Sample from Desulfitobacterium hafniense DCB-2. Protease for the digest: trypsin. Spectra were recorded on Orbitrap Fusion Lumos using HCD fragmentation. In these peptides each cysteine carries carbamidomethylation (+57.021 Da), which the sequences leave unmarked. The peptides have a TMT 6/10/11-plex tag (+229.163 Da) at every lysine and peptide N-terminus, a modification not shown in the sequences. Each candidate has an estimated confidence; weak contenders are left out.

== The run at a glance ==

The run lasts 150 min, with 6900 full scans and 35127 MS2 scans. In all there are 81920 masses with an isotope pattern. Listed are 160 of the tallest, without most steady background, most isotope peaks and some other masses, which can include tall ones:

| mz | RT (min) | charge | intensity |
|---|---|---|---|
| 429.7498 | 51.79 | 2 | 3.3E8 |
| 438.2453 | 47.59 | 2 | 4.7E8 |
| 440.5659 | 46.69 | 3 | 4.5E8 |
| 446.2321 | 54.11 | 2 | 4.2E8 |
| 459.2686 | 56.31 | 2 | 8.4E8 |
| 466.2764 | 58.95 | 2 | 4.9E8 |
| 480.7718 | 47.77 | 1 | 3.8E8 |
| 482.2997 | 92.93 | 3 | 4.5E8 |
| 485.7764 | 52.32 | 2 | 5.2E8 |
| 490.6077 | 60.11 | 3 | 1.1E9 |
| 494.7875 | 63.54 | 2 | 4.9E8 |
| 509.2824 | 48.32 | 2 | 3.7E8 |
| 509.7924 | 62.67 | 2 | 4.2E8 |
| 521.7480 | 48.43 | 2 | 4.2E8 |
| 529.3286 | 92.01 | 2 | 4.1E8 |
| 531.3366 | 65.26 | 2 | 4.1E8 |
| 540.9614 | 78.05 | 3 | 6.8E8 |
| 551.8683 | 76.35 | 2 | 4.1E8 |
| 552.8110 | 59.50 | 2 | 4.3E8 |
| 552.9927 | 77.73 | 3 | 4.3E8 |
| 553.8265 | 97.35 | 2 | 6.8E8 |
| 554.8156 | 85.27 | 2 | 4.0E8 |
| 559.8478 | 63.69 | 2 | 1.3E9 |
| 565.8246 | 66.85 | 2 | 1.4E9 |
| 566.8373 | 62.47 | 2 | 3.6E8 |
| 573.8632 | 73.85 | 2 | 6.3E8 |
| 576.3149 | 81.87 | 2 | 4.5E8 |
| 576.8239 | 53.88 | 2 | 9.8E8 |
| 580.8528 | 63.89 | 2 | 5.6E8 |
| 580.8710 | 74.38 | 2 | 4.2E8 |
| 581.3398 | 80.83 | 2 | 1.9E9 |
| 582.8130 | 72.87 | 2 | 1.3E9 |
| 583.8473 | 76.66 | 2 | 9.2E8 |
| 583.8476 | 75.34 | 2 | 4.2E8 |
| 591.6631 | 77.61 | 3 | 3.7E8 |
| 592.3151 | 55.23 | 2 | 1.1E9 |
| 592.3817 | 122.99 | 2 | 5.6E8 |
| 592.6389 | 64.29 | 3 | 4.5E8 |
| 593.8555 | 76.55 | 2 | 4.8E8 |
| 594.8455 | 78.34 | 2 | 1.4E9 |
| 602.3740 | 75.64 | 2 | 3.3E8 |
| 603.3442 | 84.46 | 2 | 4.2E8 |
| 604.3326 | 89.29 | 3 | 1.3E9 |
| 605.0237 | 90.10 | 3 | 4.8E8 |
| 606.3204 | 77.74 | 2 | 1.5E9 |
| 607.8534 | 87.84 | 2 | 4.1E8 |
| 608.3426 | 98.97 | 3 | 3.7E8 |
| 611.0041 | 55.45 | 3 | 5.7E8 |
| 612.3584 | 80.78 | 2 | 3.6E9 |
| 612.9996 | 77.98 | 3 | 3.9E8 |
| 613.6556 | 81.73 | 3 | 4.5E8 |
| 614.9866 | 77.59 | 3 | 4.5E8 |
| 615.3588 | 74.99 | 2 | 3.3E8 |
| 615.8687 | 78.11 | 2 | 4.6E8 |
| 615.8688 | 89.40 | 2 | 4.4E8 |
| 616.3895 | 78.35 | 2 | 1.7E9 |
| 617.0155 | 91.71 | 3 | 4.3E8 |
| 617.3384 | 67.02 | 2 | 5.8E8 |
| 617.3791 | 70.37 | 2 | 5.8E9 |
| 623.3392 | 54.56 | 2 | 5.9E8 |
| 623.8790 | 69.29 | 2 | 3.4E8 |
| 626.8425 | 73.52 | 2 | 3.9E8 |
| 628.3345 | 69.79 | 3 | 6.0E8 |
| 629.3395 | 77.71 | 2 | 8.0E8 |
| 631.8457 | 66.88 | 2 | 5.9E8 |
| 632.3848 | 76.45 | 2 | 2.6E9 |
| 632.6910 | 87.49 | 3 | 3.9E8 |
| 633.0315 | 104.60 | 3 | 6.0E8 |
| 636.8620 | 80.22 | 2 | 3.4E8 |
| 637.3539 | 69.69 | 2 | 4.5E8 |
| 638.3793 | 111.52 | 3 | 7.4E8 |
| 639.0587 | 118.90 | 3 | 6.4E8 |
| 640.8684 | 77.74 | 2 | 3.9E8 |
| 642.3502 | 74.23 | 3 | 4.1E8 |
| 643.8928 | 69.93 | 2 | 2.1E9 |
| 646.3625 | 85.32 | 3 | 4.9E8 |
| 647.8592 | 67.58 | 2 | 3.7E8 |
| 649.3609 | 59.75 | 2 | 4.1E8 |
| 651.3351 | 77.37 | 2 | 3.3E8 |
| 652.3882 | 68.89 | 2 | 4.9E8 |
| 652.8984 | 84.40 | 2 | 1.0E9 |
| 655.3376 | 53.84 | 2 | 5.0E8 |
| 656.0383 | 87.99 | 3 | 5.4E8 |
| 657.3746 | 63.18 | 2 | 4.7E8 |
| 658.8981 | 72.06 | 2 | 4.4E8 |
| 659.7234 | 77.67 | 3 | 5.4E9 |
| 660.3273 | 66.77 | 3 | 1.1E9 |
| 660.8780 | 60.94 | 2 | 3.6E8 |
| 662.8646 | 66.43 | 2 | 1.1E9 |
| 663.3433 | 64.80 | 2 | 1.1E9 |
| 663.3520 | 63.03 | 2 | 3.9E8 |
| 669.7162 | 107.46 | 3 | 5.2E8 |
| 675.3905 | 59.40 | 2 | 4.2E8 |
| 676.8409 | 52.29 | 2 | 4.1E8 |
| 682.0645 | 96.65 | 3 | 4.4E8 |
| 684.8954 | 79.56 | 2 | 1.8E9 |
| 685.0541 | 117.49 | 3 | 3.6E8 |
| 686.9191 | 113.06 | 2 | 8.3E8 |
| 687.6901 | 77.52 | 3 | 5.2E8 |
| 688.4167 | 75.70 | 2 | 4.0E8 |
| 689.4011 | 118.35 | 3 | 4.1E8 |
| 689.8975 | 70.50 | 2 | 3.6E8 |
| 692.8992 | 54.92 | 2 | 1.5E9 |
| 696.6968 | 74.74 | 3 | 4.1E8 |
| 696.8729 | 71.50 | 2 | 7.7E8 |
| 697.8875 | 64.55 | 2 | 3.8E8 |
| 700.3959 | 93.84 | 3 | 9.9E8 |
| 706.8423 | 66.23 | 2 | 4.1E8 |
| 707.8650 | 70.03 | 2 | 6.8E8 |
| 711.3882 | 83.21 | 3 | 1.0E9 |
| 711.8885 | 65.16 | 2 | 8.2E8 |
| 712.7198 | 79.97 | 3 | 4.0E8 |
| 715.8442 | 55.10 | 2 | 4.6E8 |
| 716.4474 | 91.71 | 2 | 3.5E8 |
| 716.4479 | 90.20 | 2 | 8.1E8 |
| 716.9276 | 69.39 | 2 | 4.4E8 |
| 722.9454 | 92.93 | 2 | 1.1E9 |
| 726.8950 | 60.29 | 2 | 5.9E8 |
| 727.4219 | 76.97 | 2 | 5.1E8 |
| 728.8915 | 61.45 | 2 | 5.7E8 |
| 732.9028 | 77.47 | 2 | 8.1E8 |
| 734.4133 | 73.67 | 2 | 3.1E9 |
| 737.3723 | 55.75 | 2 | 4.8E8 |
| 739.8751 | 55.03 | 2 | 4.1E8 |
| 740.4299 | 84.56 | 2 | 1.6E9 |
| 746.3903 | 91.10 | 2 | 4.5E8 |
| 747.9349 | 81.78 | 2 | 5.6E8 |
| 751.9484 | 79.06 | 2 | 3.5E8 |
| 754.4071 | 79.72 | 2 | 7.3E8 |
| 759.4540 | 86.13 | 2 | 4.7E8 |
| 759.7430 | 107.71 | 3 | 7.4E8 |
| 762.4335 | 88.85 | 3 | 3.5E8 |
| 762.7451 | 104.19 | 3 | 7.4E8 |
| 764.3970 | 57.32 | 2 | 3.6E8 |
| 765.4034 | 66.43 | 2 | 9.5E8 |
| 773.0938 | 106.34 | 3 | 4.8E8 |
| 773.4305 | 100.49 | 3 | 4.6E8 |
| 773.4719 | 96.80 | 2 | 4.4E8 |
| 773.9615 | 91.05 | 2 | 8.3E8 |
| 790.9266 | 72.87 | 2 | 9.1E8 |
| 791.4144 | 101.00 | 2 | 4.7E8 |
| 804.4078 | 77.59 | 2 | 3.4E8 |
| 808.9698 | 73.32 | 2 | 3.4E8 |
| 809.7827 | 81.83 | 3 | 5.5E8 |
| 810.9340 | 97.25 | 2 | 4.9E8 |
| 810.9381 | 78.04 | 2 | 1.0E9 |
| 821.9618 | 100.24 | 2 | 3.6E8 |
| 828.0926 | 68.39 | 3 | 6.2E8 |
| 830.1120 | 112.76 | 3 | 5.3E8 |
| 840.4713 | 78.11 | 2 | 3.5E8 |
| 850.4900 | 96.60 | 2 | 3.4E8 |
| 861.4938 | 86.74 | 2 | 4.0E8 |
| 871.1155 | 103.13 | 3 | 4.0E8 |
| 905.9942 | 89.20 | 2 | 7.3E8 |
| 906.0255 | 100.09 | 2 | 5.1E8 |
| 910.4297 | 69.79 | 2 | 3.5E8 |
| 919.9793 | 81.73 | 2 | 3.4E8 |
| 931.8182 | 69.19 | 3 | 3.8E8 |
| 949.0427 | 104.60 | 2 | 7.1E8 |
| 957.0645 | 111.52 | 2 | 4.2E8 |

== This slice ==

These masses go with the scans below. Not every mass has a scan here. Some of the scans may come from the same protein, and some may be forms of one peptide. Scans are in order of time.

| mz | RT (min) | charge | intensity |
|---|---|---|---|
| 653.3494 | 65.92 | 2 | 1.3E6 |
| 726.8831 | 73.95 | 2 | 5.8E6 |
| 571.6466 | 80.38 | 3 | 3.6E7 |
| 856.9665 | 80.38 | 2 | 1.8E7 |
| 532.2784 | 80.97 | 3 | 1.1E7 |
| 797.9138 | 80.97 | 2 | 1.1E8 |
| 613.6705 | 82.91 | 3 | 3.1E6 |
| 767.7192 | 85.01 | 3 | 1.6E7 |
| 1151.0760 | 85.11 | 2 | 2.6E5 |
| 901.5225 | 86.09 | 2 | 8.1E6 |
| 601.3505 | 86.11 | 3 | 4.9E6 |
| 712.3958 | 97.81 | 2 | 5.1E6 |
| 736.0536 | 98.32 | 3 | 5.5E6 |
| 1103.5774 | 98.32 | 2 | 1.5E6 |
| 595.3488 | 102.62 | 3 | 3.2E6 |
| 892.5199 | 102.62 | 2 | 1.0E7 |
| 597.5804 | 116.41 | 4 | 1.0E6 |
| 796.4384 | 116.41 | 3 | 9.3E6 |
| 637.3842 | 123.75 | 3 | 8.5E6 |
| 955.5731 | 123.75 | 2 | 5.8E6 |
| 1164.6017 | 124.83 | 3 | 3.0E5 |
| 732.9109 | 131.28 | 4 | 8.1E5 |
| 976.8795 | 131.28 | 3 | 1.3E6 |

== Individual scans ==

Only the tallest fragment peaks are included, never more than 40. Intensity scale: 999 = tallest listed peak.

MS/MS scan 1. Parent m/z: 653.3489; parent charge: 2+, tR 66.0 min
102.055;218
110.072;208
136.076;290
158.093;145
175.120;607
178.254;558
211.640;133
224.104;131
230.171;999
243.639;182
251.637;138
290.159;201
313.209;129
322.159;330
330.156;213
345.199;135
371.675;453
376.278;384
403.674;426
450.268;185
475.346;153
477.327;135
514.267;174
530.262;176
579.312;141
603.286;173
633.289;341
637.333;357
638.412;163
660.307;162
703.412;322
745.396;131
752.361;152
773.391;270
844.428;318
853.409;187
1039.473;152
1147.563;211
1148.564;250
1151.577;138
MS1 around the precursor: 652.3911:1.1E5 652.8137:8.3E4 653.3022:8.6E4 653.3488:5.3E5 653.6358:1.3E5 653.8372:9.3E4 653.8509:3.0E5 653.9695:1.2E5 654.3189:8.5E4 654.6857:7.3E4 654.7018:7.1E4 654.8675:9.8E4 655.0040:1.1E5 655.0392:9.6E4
Call: EEDGLALSSR
Probability: 99%
Could also be: nothing close
Protein: Pantothenate synthetase (panC, B8FZE0)
Ions assigned: imm E (102.055), y1-NH3+ (158.093), y1+ (175.120), intact tag (230.171), b3+ (603.286), b4+ (660.307), y7+ (703.412), a5+ (745.396), b5+ (773.391), b6+ (844.428)

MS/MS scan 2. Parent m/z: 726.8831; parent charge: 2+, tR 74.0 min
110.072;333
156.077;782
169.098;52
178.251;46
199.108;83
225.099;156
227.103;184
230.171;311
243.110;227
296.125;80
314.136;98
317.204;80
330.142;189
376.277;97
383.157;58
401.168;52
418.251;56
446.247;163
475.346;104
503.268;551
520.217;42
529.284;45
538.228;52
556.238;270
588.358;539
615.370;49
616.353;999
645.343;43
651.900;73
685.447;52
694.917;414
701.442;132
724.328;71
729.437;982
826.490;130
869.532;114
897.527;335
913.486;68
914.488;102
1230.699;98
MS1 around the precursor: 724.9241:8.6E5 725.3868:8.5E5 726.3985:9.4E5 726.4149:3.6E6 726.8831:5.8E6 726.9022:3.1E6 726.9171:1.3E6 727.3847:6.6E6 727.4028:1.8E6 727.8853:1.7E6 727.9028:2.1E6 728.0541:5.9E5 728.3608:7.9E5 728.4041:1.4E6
Call: SEGILPAPESSH
Probability: 99%
Could also be: nothing close
Protein: tryptophan synthase (Dhaf_0861, B8FX38)
Ions assigned: imm H (110.072), y1+ (156.077), internal PA (169.098), internal PE-CO (199.108), y2-H2O+ (225.099), internal PE (227.103), intact tag (230.171), y2+ (243.110), internal PES-H2O (296.125), internal PES (314.136), b1+ (317.204), y3+ (330.142), internal PESS (401.168), a2+ (418.251), b2+ (446.247), b3+ (503.268), y5-H2O+ (538.228), y5+ (556.238), a4+ (588.358), b4+ (616.353), a5+ (701.442), y7+ (724.328), b5+ (729.437), b6+ (826.490), a7+ (869.532), b7+ (897.527)

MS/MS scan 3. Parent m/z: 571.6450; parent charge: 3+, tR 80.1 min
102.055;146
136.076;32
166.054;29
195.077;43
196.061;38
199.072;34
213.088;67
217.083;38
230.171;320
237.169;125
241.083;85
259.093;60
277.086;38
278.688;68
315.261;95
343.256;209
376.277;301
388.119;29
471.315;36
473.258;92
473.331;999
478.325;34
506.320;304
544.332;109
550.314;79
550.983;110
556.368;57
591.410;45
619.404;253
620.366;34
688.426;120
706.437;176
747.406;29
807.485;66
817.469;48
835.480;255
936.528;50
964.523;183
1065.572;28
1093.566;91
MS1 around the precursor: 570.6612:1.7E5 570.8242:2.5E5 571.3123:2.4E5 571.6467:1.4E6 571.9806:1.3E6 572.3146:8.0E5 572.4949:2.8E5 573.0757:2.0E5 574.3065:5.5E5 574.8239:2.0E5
Call: IYLSEEEM[+15.9949]PK
Probability: 99%
Could also be: nothing close
Protein: tryptophan synthase (Dhaf_0861, B8FX38)
Ions assigned: imm E (102.055), imm Y (136.076), internal SE-H2O (199.072), internal SE (217.083), intact tag (230.171), y2++ (237.169), internal EE-H2O (241.083), internal EE (259.093), internal EM[+15.9949] (277.086), a1+ (315.261), b1+ (343.256), y1+ (376.277), y2+ (473.331), a2+ (478.325), b2+ (506.320), p-CH4SO+++ (550.314), y3-CH4SO+ (556.368), a3+ (591.410), b3+ (619.404), y3+ (620.366), b4-H2O+ (688.426), b4+ (706.437), a5+ (807.485), b5-H2O+ (817.469), b5+ (835.480), a6+ (936.528), b6+ (964.523), a7+ (1065.572), b7+ (1093.566)

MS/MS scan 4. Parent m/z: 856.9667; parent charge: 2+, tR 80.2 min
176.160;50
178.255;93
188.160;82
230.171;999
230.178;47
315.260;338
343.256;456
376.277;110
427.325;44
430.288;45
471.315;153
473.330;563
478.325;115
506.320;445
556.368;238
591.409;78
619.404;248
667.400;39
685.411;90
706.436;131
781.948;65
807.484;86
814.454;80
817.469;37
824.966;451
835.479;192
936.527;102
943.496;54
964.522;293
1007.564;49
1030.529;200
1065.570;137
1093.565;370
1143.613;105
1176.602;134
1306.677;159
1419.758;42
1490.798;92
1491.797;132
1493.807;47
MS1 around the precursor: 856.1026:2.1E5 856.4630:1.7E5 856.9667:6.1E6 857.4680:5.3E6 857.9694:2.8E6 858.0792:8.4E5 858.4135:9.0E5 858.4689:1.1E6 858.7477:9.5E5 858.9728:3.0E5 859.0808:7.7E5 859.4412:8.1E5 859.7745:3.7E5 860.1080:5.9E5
The same neutral mass as scan 3, at another charge and at about the same time. Recurring here: that scan's b2+, b3+, b4+, b5+, b6+, b7+, y1+ and y2+.
Call: IYLSEEEM[+15.9949]PK
Probability: 99%
Could also be: nothing close
Protein: tryptophan synthase (Dhaf_0861, B8FX38)
Ions assigned: intact tag (230.171), a1+ (315.260), b1+ (343.256), y1+ (376.277), y2+ (473.330), a2+ (478.325), b2+ (506.320), y3-CH4SO+ (556.368), a3+ (591.409), b3+ (619.404), y4-CH4SO+ (685.411), b4+ (706.436), a5+ (807.484), y5-CH4SO+ (814.454), b5-H2O+ (817.469), p-CH4SO++ (824.966), b5+ (835.479), a6+ (936.527), y6-CH4SO+ (943.496), b6+ (964.522), y7-CH4SO+ (1030.529), a7+ (1065.570), b7+ (1093.565), y8-CH4SO+ (1143.613), b8-CH4SO+ (1176.602), y9-CH4SO+ (1306.677)

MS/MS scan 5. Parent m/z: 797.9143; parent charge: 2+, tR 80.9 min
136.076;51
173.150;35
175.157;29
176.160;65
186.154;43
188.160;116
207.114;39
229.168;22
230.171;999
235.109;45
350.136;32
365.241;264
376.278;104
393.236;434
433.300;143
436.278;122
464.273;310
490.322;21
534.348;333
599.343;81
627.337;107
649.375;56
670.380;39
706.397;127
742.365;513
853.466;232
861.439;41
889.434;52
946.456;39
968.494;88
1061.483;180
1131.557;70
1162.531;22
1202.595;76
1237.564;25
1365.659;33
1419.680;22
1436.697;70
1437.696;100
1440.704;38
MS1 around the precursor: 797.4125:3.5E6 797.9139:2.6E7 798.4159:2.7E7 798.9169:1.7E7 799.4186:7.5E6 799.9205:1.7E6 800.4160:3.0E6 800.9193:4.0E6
Call: YAYDFGDTGK
Probability: 99%
Could also be: nothing close
Protein: tryptophan synthase (Dhaf_0861, B8FX38)
Ions assigned: imm Y (136.076), internal AY-CO (207.114), intact tag (230.171), internal AY (235.109), internal AYD (350.136), a1+ (365.241), y1+ (376.278), b1+ (393.236), y2+ (433.300), a2+ (436.278), b2+ (464.273), y3+ (534.348), a3+ (599.343), b3+ (627.337), y4+ (649.375), y5+ (706.397), b4+ (742.365), y6+ (853.466), a5+ (861.439), b5+ (889.434), b6+ (946.456), y7+ (968.494), b7+ (1061.483), y8+ (1131.557), b8+ (1162.531), y9+ (1202.595)

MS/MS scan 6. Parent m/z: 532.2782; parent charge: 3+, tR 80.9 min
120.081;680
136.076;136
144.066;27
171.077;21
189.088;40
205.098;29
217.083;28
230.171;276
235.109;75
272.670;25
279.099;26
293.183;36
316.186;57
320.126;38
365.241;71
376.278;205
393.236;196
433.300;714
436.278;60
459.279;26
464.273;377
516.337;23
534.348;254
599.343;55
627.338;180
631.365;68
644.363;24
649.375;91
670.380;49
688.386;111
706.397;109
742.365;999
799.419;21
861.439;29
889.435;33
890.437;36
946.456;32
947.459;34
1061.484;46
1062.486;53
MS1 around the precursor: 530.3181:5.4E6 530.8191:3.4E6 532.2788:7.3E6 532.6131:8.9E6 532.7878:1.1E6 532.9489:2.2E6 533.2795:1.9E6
The same neutral mass as scan 5, at another charge and at about the same time. Shared peaks include scan 5's b5+, b6+, b7+, y1+, y2+, y3+, y4+ and y5+.
Call: YAYDFGDTGK
Probability: 99%
Could also be: nothing close
Protein: tryptophan synthase (Dhaf_0861, B8FX38)
Ions assigned: imm F (120.081), imm Y (136.076), internal DT-CO (189.088), internal FG (205.098), internal DT (217.083), intact tag (230.171), internal AY (235.109), internal YD (279.099), y4-H2O++ (316.186), internal DFG (320.126), a1+ (365.241), y1+ (376.278), b1+ (393.236), y2+ (433.300), a2+ (436.278), b2+ (464.273), y3-H2O+ (516.337), y3+ (534.348), a3+ (599.343), b3+ (627.338), y4-H2O+ (631.365), y4+ (649.375), y5-H2O+ (688.386), y5+ (706.397), b4+ (742.365), a5+ (861.439), b5+ (889.435), b5+ isotope (890.437), b6+ (946.456), b6+ isotope (947.459), b7+ (1061.484), b7+ isotope (1062.486)

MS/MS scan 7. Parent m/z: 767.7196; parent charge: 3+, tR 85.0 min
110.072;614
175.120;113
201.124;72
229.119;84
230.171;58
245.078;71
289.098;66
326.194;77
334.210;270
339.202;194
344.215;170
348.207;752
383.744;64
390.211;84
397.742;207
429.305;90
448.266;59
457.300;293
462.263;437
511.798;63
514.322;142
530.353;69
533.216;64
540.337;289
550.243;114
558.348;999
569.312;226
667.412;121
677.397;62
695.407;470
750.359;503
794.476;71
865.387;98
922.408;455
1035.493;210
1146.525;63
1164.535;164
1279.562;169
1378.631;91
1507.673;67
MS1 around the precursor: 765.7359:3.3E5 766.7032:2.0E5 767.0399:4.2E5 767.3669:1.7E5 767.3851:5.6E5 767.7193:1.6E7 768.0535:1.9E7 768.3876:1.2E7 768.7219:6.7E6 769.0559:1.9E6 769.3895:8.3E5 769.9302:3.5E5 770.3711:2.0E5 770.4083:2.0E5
Call: NLTHVEVDELGDSLCGASR
Probability: 99%
Could also be: nothing close
Protein: Pantothenate synthetase (panC, B8FZE0)
Ions assigned: imm H (110.072), y1+ (175.120), internal SL (201.124), internal VE (229.119), intact tag (230.171), internal DE (245.078), internal CGA (289.098), b4-H2O++ (339.202), b1+ (344.215), b4++ (348.207), y4+ (390.211), b5++ (397.742), a2+ (429.305), b2+ (457.300), b6++ (462.263), b7++ (511.798), a3+ (530.353), y5-NH3+ (533.216), b3-H2O+ (540.337), y5+ (550.243), b3+ (558.348), b8++ (569.312), a4+ (667.412), b4-H2O+ (677.397), b4+ (695.407), y7+ (750.359), b5+ (794.476), y8+ (865.387), y9+ (922.408), y10+ (1035.493), y11-H2O+ (1146.525), y11+ (1164.535), y12+ (1279.562), y13+ (1378.631), y14+ (1507.673)

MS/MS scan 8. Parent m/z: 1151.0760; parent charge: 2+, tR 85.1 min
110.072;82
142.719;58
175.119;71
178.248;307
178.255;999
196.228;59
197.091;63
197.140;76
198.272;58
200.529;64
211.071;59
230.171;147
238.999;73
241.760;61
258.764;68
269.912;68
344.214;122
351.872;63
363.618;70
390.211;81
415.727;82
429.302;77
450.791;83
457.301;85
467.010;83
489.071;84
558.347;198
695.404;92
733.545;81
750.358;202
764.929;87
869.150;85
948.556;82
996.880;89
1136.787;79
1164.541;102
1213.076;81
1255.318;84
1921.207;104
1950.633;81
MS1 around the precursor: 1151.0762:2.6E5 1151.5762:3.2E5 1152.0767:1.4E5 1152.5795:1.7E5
Same neutral mass as scan 7, at another charge and at about the same time. Recurring here: that scan's b1+, b2+, b3+, b4+, y1+, y4+, y7+ and y11+.
Call: NLTHVEVDELGDSLCGASR
Probability: 90%
Could also be: nothing close
Protein: Pantothenate synthetase (panC, B8FZE0)
Ions assigned: imm H (110.072), y1+ (175.119), intact tag (230.171), b1+ (344.214), y4+ (390.211), a2+ (429.302), b2+ (457.301), b3+ (558.347), b4+ (695.404), y7+ (750.358), y11+ (1164.541)

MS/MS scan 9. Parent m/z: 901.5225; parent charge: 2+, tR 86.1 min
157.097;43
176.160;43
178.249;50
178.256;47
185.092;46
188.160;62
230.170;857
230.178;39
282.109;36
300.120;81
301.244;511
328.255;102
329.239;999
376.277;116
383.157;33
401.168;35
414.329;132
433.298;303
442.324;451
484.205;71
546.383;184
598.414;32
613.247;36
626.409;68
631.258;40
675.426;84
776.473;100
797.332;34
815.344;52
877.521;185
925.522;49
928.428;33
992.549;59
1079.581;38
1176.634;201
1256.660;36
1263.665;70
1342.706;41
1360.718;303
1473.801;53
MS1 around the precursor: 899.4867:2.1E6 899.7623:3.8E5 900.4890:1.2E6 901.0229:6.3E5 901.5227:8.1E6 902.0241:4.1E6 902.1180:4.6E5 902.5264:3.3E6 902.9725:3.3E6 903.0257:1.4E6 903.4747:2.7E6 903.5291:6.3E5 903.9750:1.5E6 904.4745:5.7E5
Call: VIPSPSDTTEIGK
Probability: 99%
Could also be: nothing close
Protein: tryptophan synthase (Dhaf_0861, B8FX38)
Ions assigned: internal PS-CO (157.097), internal PS (185.092), intact tag (230.170), internal PSD-H2O (282.109), internal PSD (300.120), a1+ (301.244), b1+ (329.239), y1+ (376.277), internal PSDT (401.168), a2+ (414.329), y2+ (433.298), b2+ (442.324), internal PSPSD (484.205), y3+ (546.383), a4+ (598.414), b4+ (626.409), internal PSDTTE (631.258), y4+ (675.426), y5+ (776.473), y6+ (877.521), b7+ (925.522), y7+ (992.549), y8+ (1079.581), y9+ (1176.634), b10+ (1256.660), y10+ (1263.665), y11-H2O+ (1342.706), y11+ (1360.718), y12+ (1473.801)

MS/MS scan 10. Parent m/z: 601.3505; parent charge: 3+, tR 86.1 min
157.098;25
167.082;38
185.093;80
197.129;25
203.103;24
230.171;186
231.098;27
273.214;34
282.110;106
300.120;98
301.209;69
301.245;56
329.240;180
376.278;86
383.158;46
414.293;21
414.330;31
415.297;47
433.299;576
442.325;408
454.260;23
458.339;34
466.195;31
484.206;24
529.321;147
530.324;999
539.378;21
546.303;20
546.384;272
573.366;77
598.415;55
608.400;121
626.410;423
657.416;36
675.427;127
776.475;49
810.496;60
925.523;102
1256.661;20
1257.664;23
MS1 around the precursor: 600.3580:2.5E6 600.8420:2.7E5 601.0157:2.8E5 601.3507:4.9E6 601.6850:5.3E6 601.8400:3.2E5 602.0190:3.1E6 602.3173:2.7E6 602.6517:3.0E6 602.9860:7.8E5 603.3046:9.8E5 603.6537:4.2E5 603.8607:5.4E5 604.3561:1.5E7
Same neutral mass as scan 9, in a different charge state and at about the same time. Recurring here: scan 9's b4+, b7+, b10+, y1+, y2+, y3+, y4+ and y5+.
Call: VIPSPSDTTEIGK
Probability: 99%
Could also be: nothing close
Protein: tryptophan synthase (Dhaf_0861, B8FX38)
Ions assigned: internal PS-CO (157.098), internal PS-H2O (167.082), internal PS (185.093), internal TT (203.103), intact tag (230.171), internal TE (231.098), internal PSD-H2O (282.110), internal PSD (300.120), a1+ (301.245), b1+ (329.240), y1+ (376.278), a2+ (414.330), y2+ (433.299), b2+ (442.325), internal PSPSD (484.206), b3+ (539.378), y3+ (546.384), a4+ (598.415), b4-H2O+ (608.400), b4+ (626.410), y4-H2O+ (657.416), y4+ (675.427), y5+ (776.475), b6+ (810.496), b7+ (925.523), b10+ (1256.661), b10+ isotope (1257.664)

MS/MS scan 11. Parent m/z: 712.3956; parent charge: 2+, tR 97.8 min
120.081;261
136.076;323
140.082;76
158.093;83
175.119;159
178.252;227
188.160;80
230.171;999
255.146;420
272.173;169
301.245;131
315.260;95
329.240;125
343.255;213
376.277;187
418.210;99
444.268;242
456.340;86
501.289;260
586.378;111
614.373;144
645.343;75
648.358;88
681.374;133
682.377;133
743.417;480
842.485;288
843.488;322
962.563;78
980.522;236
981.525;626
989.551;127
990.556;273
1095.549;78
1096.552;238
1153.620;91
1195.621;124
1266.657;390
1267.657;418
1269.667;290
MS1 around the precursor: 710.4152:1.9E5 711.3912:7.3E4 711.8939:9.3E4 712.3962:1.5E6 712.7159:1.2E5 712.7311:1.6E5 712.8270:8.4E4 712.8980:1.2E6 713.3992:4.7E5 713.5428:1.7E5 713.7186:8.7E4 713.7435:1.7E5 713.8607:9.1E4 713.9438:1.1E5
Call: VDGIEVFYPR
Probability: 99%
Could also be: nothing close
Protein: Glycosyl transferase group 1 (Dhaf_4495, B8FWJ8)
Ions assigned: imm F (120.081), imm Y (136.076), y1-NH3+ (158.093), y1+ (175.119), intact tag (230.171), y2-NH3+ (255.146), y2+ (272.173), a1+ (301.245), b1+ (329.240), y3-NH3+ (418.210), b2+ (444.268), b3+ (501.289), a4+ (586.378), b4+ (614.373), y5+ (681.374), b5+ (743.417), b6+ (842.485), y8+ (980.522), b7+ (989.551), y9+ (1095.549)

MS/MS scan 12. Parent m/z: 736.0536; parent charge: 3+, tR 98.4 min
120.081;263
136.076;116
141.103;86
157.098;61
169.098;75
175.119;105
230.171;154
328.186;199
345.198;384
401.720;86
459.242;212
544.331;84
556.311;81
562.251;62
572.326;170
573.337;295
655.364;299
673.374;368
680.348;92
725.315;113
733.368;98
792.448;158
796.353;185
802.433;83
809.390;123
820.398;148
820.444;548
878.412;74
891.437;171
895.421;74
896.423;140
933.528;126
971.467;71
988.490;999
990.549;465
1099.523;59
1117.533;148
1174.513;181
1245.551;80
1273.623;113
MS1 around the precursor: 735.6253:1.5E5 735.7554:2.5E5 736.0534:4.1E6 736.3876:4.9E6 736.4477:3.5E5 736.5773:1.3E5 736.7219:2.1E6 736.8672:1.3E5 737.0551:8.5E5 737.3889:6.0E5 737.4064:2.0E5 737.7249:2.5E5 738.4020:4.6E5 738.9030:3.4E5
Call: N[+0.9840]NITFIGVEPASCPSLTR
Probability: 95%
Could also be: nothing close
Protein: tryptophan synthase (Dhaf_0861, B8FX38)
Ions assigned: imm F (120.081), internal PA-CO (141.103), internal GV (157.098), internal PA (169.098), y1+ (175.119), intact tag (230.171), b1+ (345.198), b2+ (459.242), a3+ (544.331), y5-NH3+ (556.311), b3+ (572.326), y5+ (573.337), b4-H2O+ (655.364), b4+ (673.374), y6+ (733.368), a5+ (792.448), b5-H2O+ (802.433), y7+ (820.398), b5+ (820.444), y8+ (891.437), b6+ (933.528), y9-NH3+ (971.467), y9+ (988.490), b7+ (990.549), y10-H2O+ (1099.523), y10+ (1117.533), y12+ (1273.623)

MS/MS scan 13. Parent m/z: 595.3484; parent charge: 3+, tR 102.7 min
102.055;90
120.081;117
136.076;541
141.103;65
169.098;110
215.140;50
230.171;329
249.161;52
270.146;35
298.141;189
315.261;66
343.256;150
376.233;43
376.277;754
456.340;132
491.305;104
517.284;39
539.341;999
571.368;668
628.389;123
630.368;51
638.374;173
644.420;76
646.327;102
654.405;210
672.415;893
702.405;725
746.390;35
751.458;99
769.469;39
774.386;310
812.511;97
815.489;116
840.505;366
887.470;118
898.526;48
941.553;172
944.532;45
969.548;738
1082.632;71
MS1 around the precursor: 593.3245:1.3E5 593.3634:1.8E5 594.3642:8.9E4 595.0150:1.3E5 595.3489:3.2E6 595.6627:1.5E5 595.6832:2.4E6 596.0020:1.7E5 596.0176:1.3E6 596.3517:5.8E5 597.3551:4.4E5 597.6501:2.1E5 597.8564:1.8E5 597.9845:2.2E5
Call: LLDTPAEIYYK
Probability: 99%
Could also be: nothing close
Protein: tryptophan synthase (Dhaf_0861, B8FX38)
Ions assigned: imm E (102.055), imm Y (136.076), internal PA-CO (141.103), internal PA (169.098), intact tag (230.171), internal TPA (270.146), internal PAE (298.141), a1+ (315.261), b1+ (343.256), y1+ (376.277), b2+ (456.340), y2+ (539.341), b3+ (571.368), a4+ (644.420), b4-H2O+ (654.405), b4+ (672.415), y3+ (702.405), b5-H2O+ (751.458), b5+ (769.469), a6+ (812.511), y4+ (815.489), b6+ (840.505), a7+ (941.553), y5+ (944.532), b7+ (969.548), b8+ (1082.632)

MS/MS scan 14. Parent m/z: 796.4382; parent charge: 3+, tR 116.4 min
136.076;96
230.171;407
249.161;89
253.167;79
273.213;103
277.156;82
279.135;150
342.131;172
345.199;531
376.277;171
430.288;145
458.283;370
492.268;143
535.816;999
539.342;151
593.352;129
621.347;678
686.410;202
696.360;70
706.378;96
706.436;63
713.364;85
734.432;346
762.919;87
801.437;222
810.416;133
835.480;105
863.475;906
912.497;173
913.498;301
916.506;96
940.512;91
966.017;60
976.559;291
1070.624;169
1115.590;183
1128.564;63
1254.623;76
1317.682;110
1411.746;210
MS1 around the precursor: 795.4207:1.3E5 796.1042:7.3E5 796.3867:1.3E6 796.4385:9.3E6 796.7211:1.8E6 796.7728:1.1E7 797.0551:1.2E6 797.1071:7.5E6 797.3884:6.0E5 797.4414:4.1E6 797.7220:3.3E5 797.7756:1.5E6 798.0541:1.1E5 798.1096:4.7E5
Call: DLYIEIPEDIRDFYK
Probability: 99%
Could also be: nothing close
Protein: tryptophan synthase (Dhaf_0861, B8FX38)
Ions assigned: imm Y (136.076), intact tag (230.171), internal LY-CO (249.161), internal LY (277.156), internal PED (342.131), b1+ (345.199), y1+ (376.277), a2+ (430.288), b2+ (458.283), y6++ (535.816), y2+ (539.342), a3+ (593.352), b3+ (621.347), y3+ (686.410), y9++ (706.378), a4+ (706.436), b4+ (734.432), y10++ (762.919), y4+ (801.437), a5+ (835.480), b5+ (863.475), y5-NH3+ (940.512), b6+ (976.559), y6+ (1070.624), b9+ (1317.682), y9+ (1411.746)

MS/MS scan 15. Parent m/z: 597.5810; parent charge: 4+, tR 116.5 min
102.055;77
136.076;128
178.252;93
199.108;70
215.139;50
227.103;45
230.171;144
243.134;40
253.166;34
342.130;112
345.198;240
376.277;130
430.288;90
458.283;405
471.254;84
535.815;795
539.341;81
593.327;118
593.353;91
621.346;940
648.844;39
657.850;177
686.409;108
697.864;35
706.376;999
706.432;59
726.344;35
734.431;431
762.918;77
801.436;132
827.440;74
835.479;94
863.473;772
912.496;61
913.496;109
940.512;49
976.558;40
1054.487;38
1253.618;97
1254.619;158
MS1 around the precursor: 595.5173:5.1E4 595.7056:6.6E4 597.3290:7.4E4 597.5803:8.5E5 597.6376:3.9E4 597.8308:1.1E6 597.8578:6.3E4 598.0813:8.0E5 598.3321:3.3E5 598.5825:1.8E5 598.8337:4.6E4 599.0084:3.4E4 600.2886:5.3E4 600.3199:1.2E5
The same neutral mass as scan 14, in a different charge state and at about the same time. Shared peaks include scan 14's b6+, y1+, y2+, y3+, y4+, y6++, y9++ and y10++.
Call: DLYIEIPEDIRDFYK
Probability: 99%
Could also be: nothing close
Protein: tryptophan synthase (Dhaf_0861, B8FX38)
Ions assigned: imm E (102.055), imm Y (136.076), internal PE-CO (199.108), internal IE-CO (215.139), internal PE (227.103), intact tag (230.171), internal IE (243.134), internal PED (342.130), b1+ (345.198), y1+ (376.277), a2+ (430.288), b2+ (458.283), y9+++ (471.254), y6++ (535.815), y2+ (539.341), y7++ (593.327), a3+ (593.353), b3+ (621.346), y8-H2O++ (648.844), y8++ (657.850), y3+ (686.409), y9-NH3++ (697.864), y9++ (706.376), a4+ (706.432), internal PEDIRD (726.344), b4+ (734.431), y10++ (762.918), y4+ (801.436), y11++ (827.440), a5+ (835.479), b5+ (863.473), y5-NH3+ (940.512), b6+ (976.558)

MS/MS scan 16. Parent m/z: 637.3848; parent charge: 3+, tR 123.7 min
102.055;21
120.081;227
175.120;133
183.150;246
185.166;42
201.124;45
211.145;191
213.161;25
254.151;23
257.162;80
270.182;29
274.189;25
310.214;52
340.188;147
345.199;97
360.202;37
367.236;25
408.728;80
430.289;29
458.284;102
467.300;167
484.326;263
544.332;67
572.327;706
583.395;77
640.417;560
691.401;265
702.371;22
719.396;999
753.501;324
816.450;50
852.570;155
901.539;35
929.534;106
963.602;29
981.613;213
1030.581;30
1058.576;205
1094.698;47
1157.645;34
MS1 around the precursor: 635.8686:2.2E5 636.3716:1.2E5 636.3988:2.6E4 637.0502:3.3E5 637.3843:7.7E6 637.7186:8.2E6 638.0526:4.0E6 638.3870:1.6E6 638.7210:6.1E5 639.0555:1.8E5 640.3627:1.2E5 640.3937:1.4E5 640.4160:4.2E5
Call: DLNFPIEVIGVPIVR
Probability: 99%
Could also be: nothing close
Protein: Pantothenate synthetase (panC, B8FZE0)
Ions assigned: imm E (102.055), imm F (120.081), y1+ (175.120), internal PI-CO (183.150), internal VI-CO (185.166), internal PI (211.145), internal VI (213.161), internal GVP (254.151), y2-NH3+ (257.162), internal VIG (270.182), y2+ (274.189), internal VPI (310.214), internal PIE (340.188), b1+ (345.199), internal IGVP (367.236), a2+ (430.289), b2+ (458.284), y4-NH3+ (467.300), y4+ (484.326), a3+ (544.332), b3+ (572.327), y5+ (583.395), y6+ (640.417), a4+ (691.401), b4-NH3+ (702.371), b4+ (719.396), y7+ (753.501), b5+ (816.450), y8+ (852.570), a6+ (901.539), b6+ (929.534), y9-H2O+ (963.602), y9+ (981.613), a7+ (1030.581), b7+ (1058.576), y10+ (1094.698), b8+ (1157.645)

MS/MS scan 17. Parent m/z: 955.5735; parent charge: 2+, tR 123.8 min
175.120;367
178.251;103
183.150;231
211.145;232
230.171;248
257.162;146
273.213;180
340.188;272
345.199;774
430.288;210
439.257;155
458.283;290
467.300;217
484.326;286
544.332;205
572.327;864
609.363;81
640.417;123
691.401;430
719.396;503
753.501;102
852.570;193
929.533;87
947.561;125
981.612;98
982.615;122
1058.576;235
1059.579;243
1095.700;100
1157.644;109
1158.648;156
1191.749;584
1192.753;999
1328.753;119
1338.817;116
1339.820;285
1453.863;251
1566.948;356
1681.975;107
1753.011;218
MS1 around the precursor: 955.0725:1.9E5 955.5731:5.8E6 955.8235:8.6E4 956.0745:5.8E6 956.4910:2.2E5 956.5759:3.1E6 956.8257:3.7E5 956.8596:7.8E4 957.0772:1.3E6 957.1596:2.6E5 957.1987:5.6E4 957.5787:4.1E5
The same neutral mass as scan 16, at another charge and at about the same time. The peaks in common include scan 16's b7+, b8+, y1+, y4+, y6+, y7+, y8+ and y9+.
Call: DLNFPIEVIGVPIVR
Probability: 99%
Could also be: nothing close
Protein: Pantothenate synthetase (panC, B8FZE0)
Ions assigned: y1+ (175.120), internal PI-CO (183.150), internal PI (211.145), intact tag (230.171), y2-NH3+ (257.162), internal PIE (340.188), b1+ (345.199), a2+ (430.288), internal PIEV (439.257), b2+ (458.283), y4-NH3+ (467.300), y4+ (484.326), a3+ (544.332), b3+ (572.327), internal PIEVIG (609.363), y6+ (640.417), a4+ (691.401), b4+ (719.396), y7+ (753.501), y8+ (852.570), b6+ (929.533), y9+ (981.612), b7+ (1058.576), b7+ isotope (1059.579), b8+ (1157.644), b8+ isotope (1158.648), y11+ (1191.749), y12+ (1338.817)

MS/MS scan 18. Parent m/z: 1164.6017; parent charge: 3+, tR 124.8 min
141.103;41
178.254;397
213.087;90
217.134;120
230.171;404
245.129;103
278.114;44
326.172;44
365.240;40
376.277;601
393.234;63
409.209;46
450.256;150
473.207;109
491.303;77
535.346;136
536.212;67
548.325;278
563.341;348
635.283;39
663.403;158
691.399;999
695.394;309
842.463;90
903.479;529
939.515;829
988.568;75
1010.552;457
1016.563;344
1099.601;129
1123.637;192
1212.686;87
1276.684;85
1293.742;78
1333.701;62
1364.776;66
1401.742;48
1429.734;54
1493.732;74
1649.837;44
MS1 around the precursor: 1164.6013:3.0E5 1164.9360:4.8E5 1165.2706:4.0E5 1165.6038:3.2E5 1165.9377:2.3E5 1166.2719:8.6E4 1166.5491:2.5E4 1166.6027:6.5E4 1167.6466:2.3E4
Call: YGIQPDIM[+15.9949]IGCVGGGSNYAGLIAPFFGDK
Probability: 99%
Could also be: nothing close
Protein: tryptophan synthase (Dhaf_0861, B8FX38)
Ions assigned: internal PD (213.087), internal PF-CO (217.134), intact tag (230.171), internal PF (245.129), internal NY (278.114), internal PDI (326.172), a1+ (365.240), y1+ (376.277), b1+ (393.234), b2+ (450.256), internal PDIM[+15.9949] (473.207), y2+ (491.303), a3+ (535.346), y3+ (548.325), b3+ (563.341), a4+ (663.403), b4+ (691.399), y4+ (695.394), y5+ (842.463), b6+ (903.479), y6+ (939.515), a7+ (988.568), y7+ (1010.552), b7+ (1016.563), b8-CH4SO+ (1099.601), y8+ (1123.637), b9-CH4SO+ (1212.686), b9+ (1276.684), y10+ (1293.742), b10+ (1333.701), y11+ (1364.776), b11-CH4SO+ (1429.734), b11+ (1493.732), b13+ (1649.837)

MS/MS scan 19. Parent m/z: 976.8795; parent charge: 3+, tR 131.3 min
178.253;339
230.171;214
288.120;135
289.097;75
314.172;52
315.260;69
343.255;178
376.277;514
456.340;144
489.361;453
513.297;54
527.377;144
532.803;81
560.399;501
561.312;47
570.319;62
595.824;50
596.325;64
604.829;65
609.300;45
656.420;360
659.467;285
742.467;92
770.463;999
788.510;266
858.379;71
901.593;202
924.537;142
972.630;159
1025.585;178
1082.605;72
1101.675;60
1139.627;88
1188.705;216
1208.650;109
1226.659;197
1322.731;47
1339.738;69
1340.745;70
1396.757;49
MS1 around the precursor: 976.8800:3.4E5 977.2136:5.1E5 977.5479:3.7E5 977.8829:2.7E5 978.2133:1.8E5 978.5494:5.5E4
Call: ILAENPGTGGSLGCAISEAIEVALK
Probability: 99%
Could also be: nothing close
Protein: tryptophan synthase (Dhaf_0861, B8FX38)
Ions assigned: intact tag (230.171), internal SEA (288.120), internal GCA (289.097), internal LAE (314.172), a1+ (315.260), b1+ (343.255), y1+ (376.277), b2+ (456.340), y2+ (489.361), b3+ (527.377), y3+ (560.399), b4+ (656.420), y4+ (659.467), a5+ (742.467), b5+ (770.463), y5+ (788.510), y6+ (901.593), b7+ (924.537), y7+ (972.630), b8+ (1025.585), b9+ (1082.605), y8+ (1101.675), b10+ (1139.627), y9+ (1188.705), b11-H2O+ (1208.650), b11+ (1226.659), b12+ (1339.738), b12+ isotope (1340.745), b13+ (1396.757)

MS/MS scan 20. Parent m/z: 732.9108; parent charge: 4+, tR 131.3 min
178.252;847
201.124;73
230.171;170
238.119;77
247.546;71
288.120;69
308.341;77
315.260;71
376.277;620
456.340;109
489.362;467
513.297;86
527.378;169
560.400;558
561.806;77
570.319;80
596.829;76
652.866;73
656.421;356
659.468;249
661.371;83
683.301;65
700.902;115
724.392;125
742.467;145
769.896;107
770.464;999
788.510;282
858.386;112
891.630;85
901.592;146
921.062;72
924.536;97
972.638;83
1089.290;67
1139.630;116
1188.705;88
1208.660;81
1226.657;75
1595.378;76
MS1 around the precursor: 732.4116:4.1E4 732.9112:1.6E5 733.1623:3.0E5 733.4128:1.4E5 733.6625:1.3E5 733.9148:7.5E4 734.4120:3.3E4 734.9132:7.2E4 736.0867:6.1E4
Same neutral mass as scan 19, at another charge and at about the same time. The peaks in common include scan 19's y1+, y2+, y3+, y4+, y5+, y6+, y7+ and y9+.
Call: ILAENPGTGGSLGCAISEAIEVALK
Probability: 99%
Could also be: nothing close
Protein: tryptophan synthase (Dhaf_0861, B8FX38)
Ions assigned: internal SL (201.124), intact tag (230.171), internal SEA (288.120), a1+ (315.260), y1+ (376.277), b2+ (456.340), y2+ (489.362), b3+ (527.378), y3+ (560.400), b4+ (656.421), y4+ (659.468), a5+ (742.467), b5+ (770.464), y5+ (788.510), y6+ (901.592), b7+ (924.536), y7+ (972.638), b10+ (1139.630), y9+ (1188.705), b11-H2O+ (1208.660), b11+ (1226.657)

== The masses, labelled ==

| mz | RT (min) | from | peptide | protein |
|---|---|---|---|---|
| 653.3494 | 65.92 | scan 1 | EEDGLALSSR | panC |
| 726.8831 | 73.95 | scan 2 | SEGILPAPESSH | tryptophan synthase (B8FX38) |
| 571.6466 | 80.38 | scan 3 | IYLSEEEM[+15.9949]PK | tryptophan synthase (B8FX38) |
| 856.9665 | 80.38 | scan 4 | IYLSEEEM[+15.9949]PK | tryptophan synthase (B8FX38) |
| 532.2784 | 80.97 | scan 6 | YAYDFGDTGK | tryptophan synthase (B8FX38) |
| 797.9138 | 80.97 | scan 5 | YAYDFGDTGK | tryptophan synthase (B8FX38) |
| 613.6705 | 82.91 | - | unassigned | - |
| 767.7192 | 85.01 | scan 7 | NLTHVEVDELGDSLCGASR | panC |
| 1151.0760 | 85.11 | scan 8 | NLTHVEVDELGDSLCGASR | panC |
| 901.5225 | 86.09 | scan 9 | VIPSPSDTTEIGK | tryptophan synthase (B8FX38) |
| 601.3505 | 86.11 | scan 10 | VIPSPSDTTEIGK | tryptophan synthase (B8FX38) |
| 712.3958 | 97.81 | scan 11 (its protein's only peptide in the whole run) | VDGIEVFYPR | Glycosyl transferase group 1 (B8FWJ8) (rests on one peptide) |
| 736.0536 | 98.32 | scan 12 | N[+0.9840]NITFIGVEPASCPSLTR | tryptophan synthase (B8FX38) |
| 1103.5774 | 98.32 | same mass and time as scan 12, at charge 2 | N[+0.9840]NITFIGVEPASCPSLTR | tryptophan synthase (B8FX38) |
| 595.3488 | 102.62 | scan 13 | LLDTPAEIYYK | tryptophan synthase (B8FX38) |
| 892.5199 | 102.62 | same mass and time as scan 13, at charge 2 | LLDTPAEIYYK | tryptophan synthase (B8FX38) |
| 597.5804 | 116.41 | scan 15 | DLYIEIPEDIRDFYK | tryptophan synthase (B8FX38) |
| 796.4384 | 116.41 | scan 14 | DLYIEIPEDIRDFYK | tryptophan synthase (B8FX38) |
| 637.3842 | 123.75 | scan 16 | DLNFPIEVIGVPIVR | panC |
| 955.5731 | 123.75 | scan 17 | DLNFPIEVIGVPIVR | panC |
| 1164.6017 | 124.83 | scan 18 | YGIQPDIM[+15.9949]IGCVGGGSNYAGLIAPFFGDK | tryptophan synthase (B8FX38) |
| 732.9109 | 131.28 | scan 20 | ILAENPGTGGSLGCAISEAIEVALK | tryptophan synthase (B8FX38) |
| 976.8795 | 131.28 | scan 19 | ILAENPGTGGSLGCAISEAIEVALK | tryptophan synthase (B8FX38) |

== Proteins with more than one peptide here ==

- Scans 1, 7, 8, 16 and 17: 3 peptides of Pantothenate synthetase (panC, B8FZE0). These scans cover residues 103-121 and 163-187 of its 282 residues.
- Scans 2, 3, 4, 5, 6, 9, 10, 12, 13, 14, 15, 18, 19 and 20: 9 peptides of tryptophan synthase (Dhaf_0861, B8FX38). These scans cover residues 8-17, 64-78, 94-104, 184-196, 198-222, 255-283, 288-305, 308-317 and 379-390 of its 455 residues.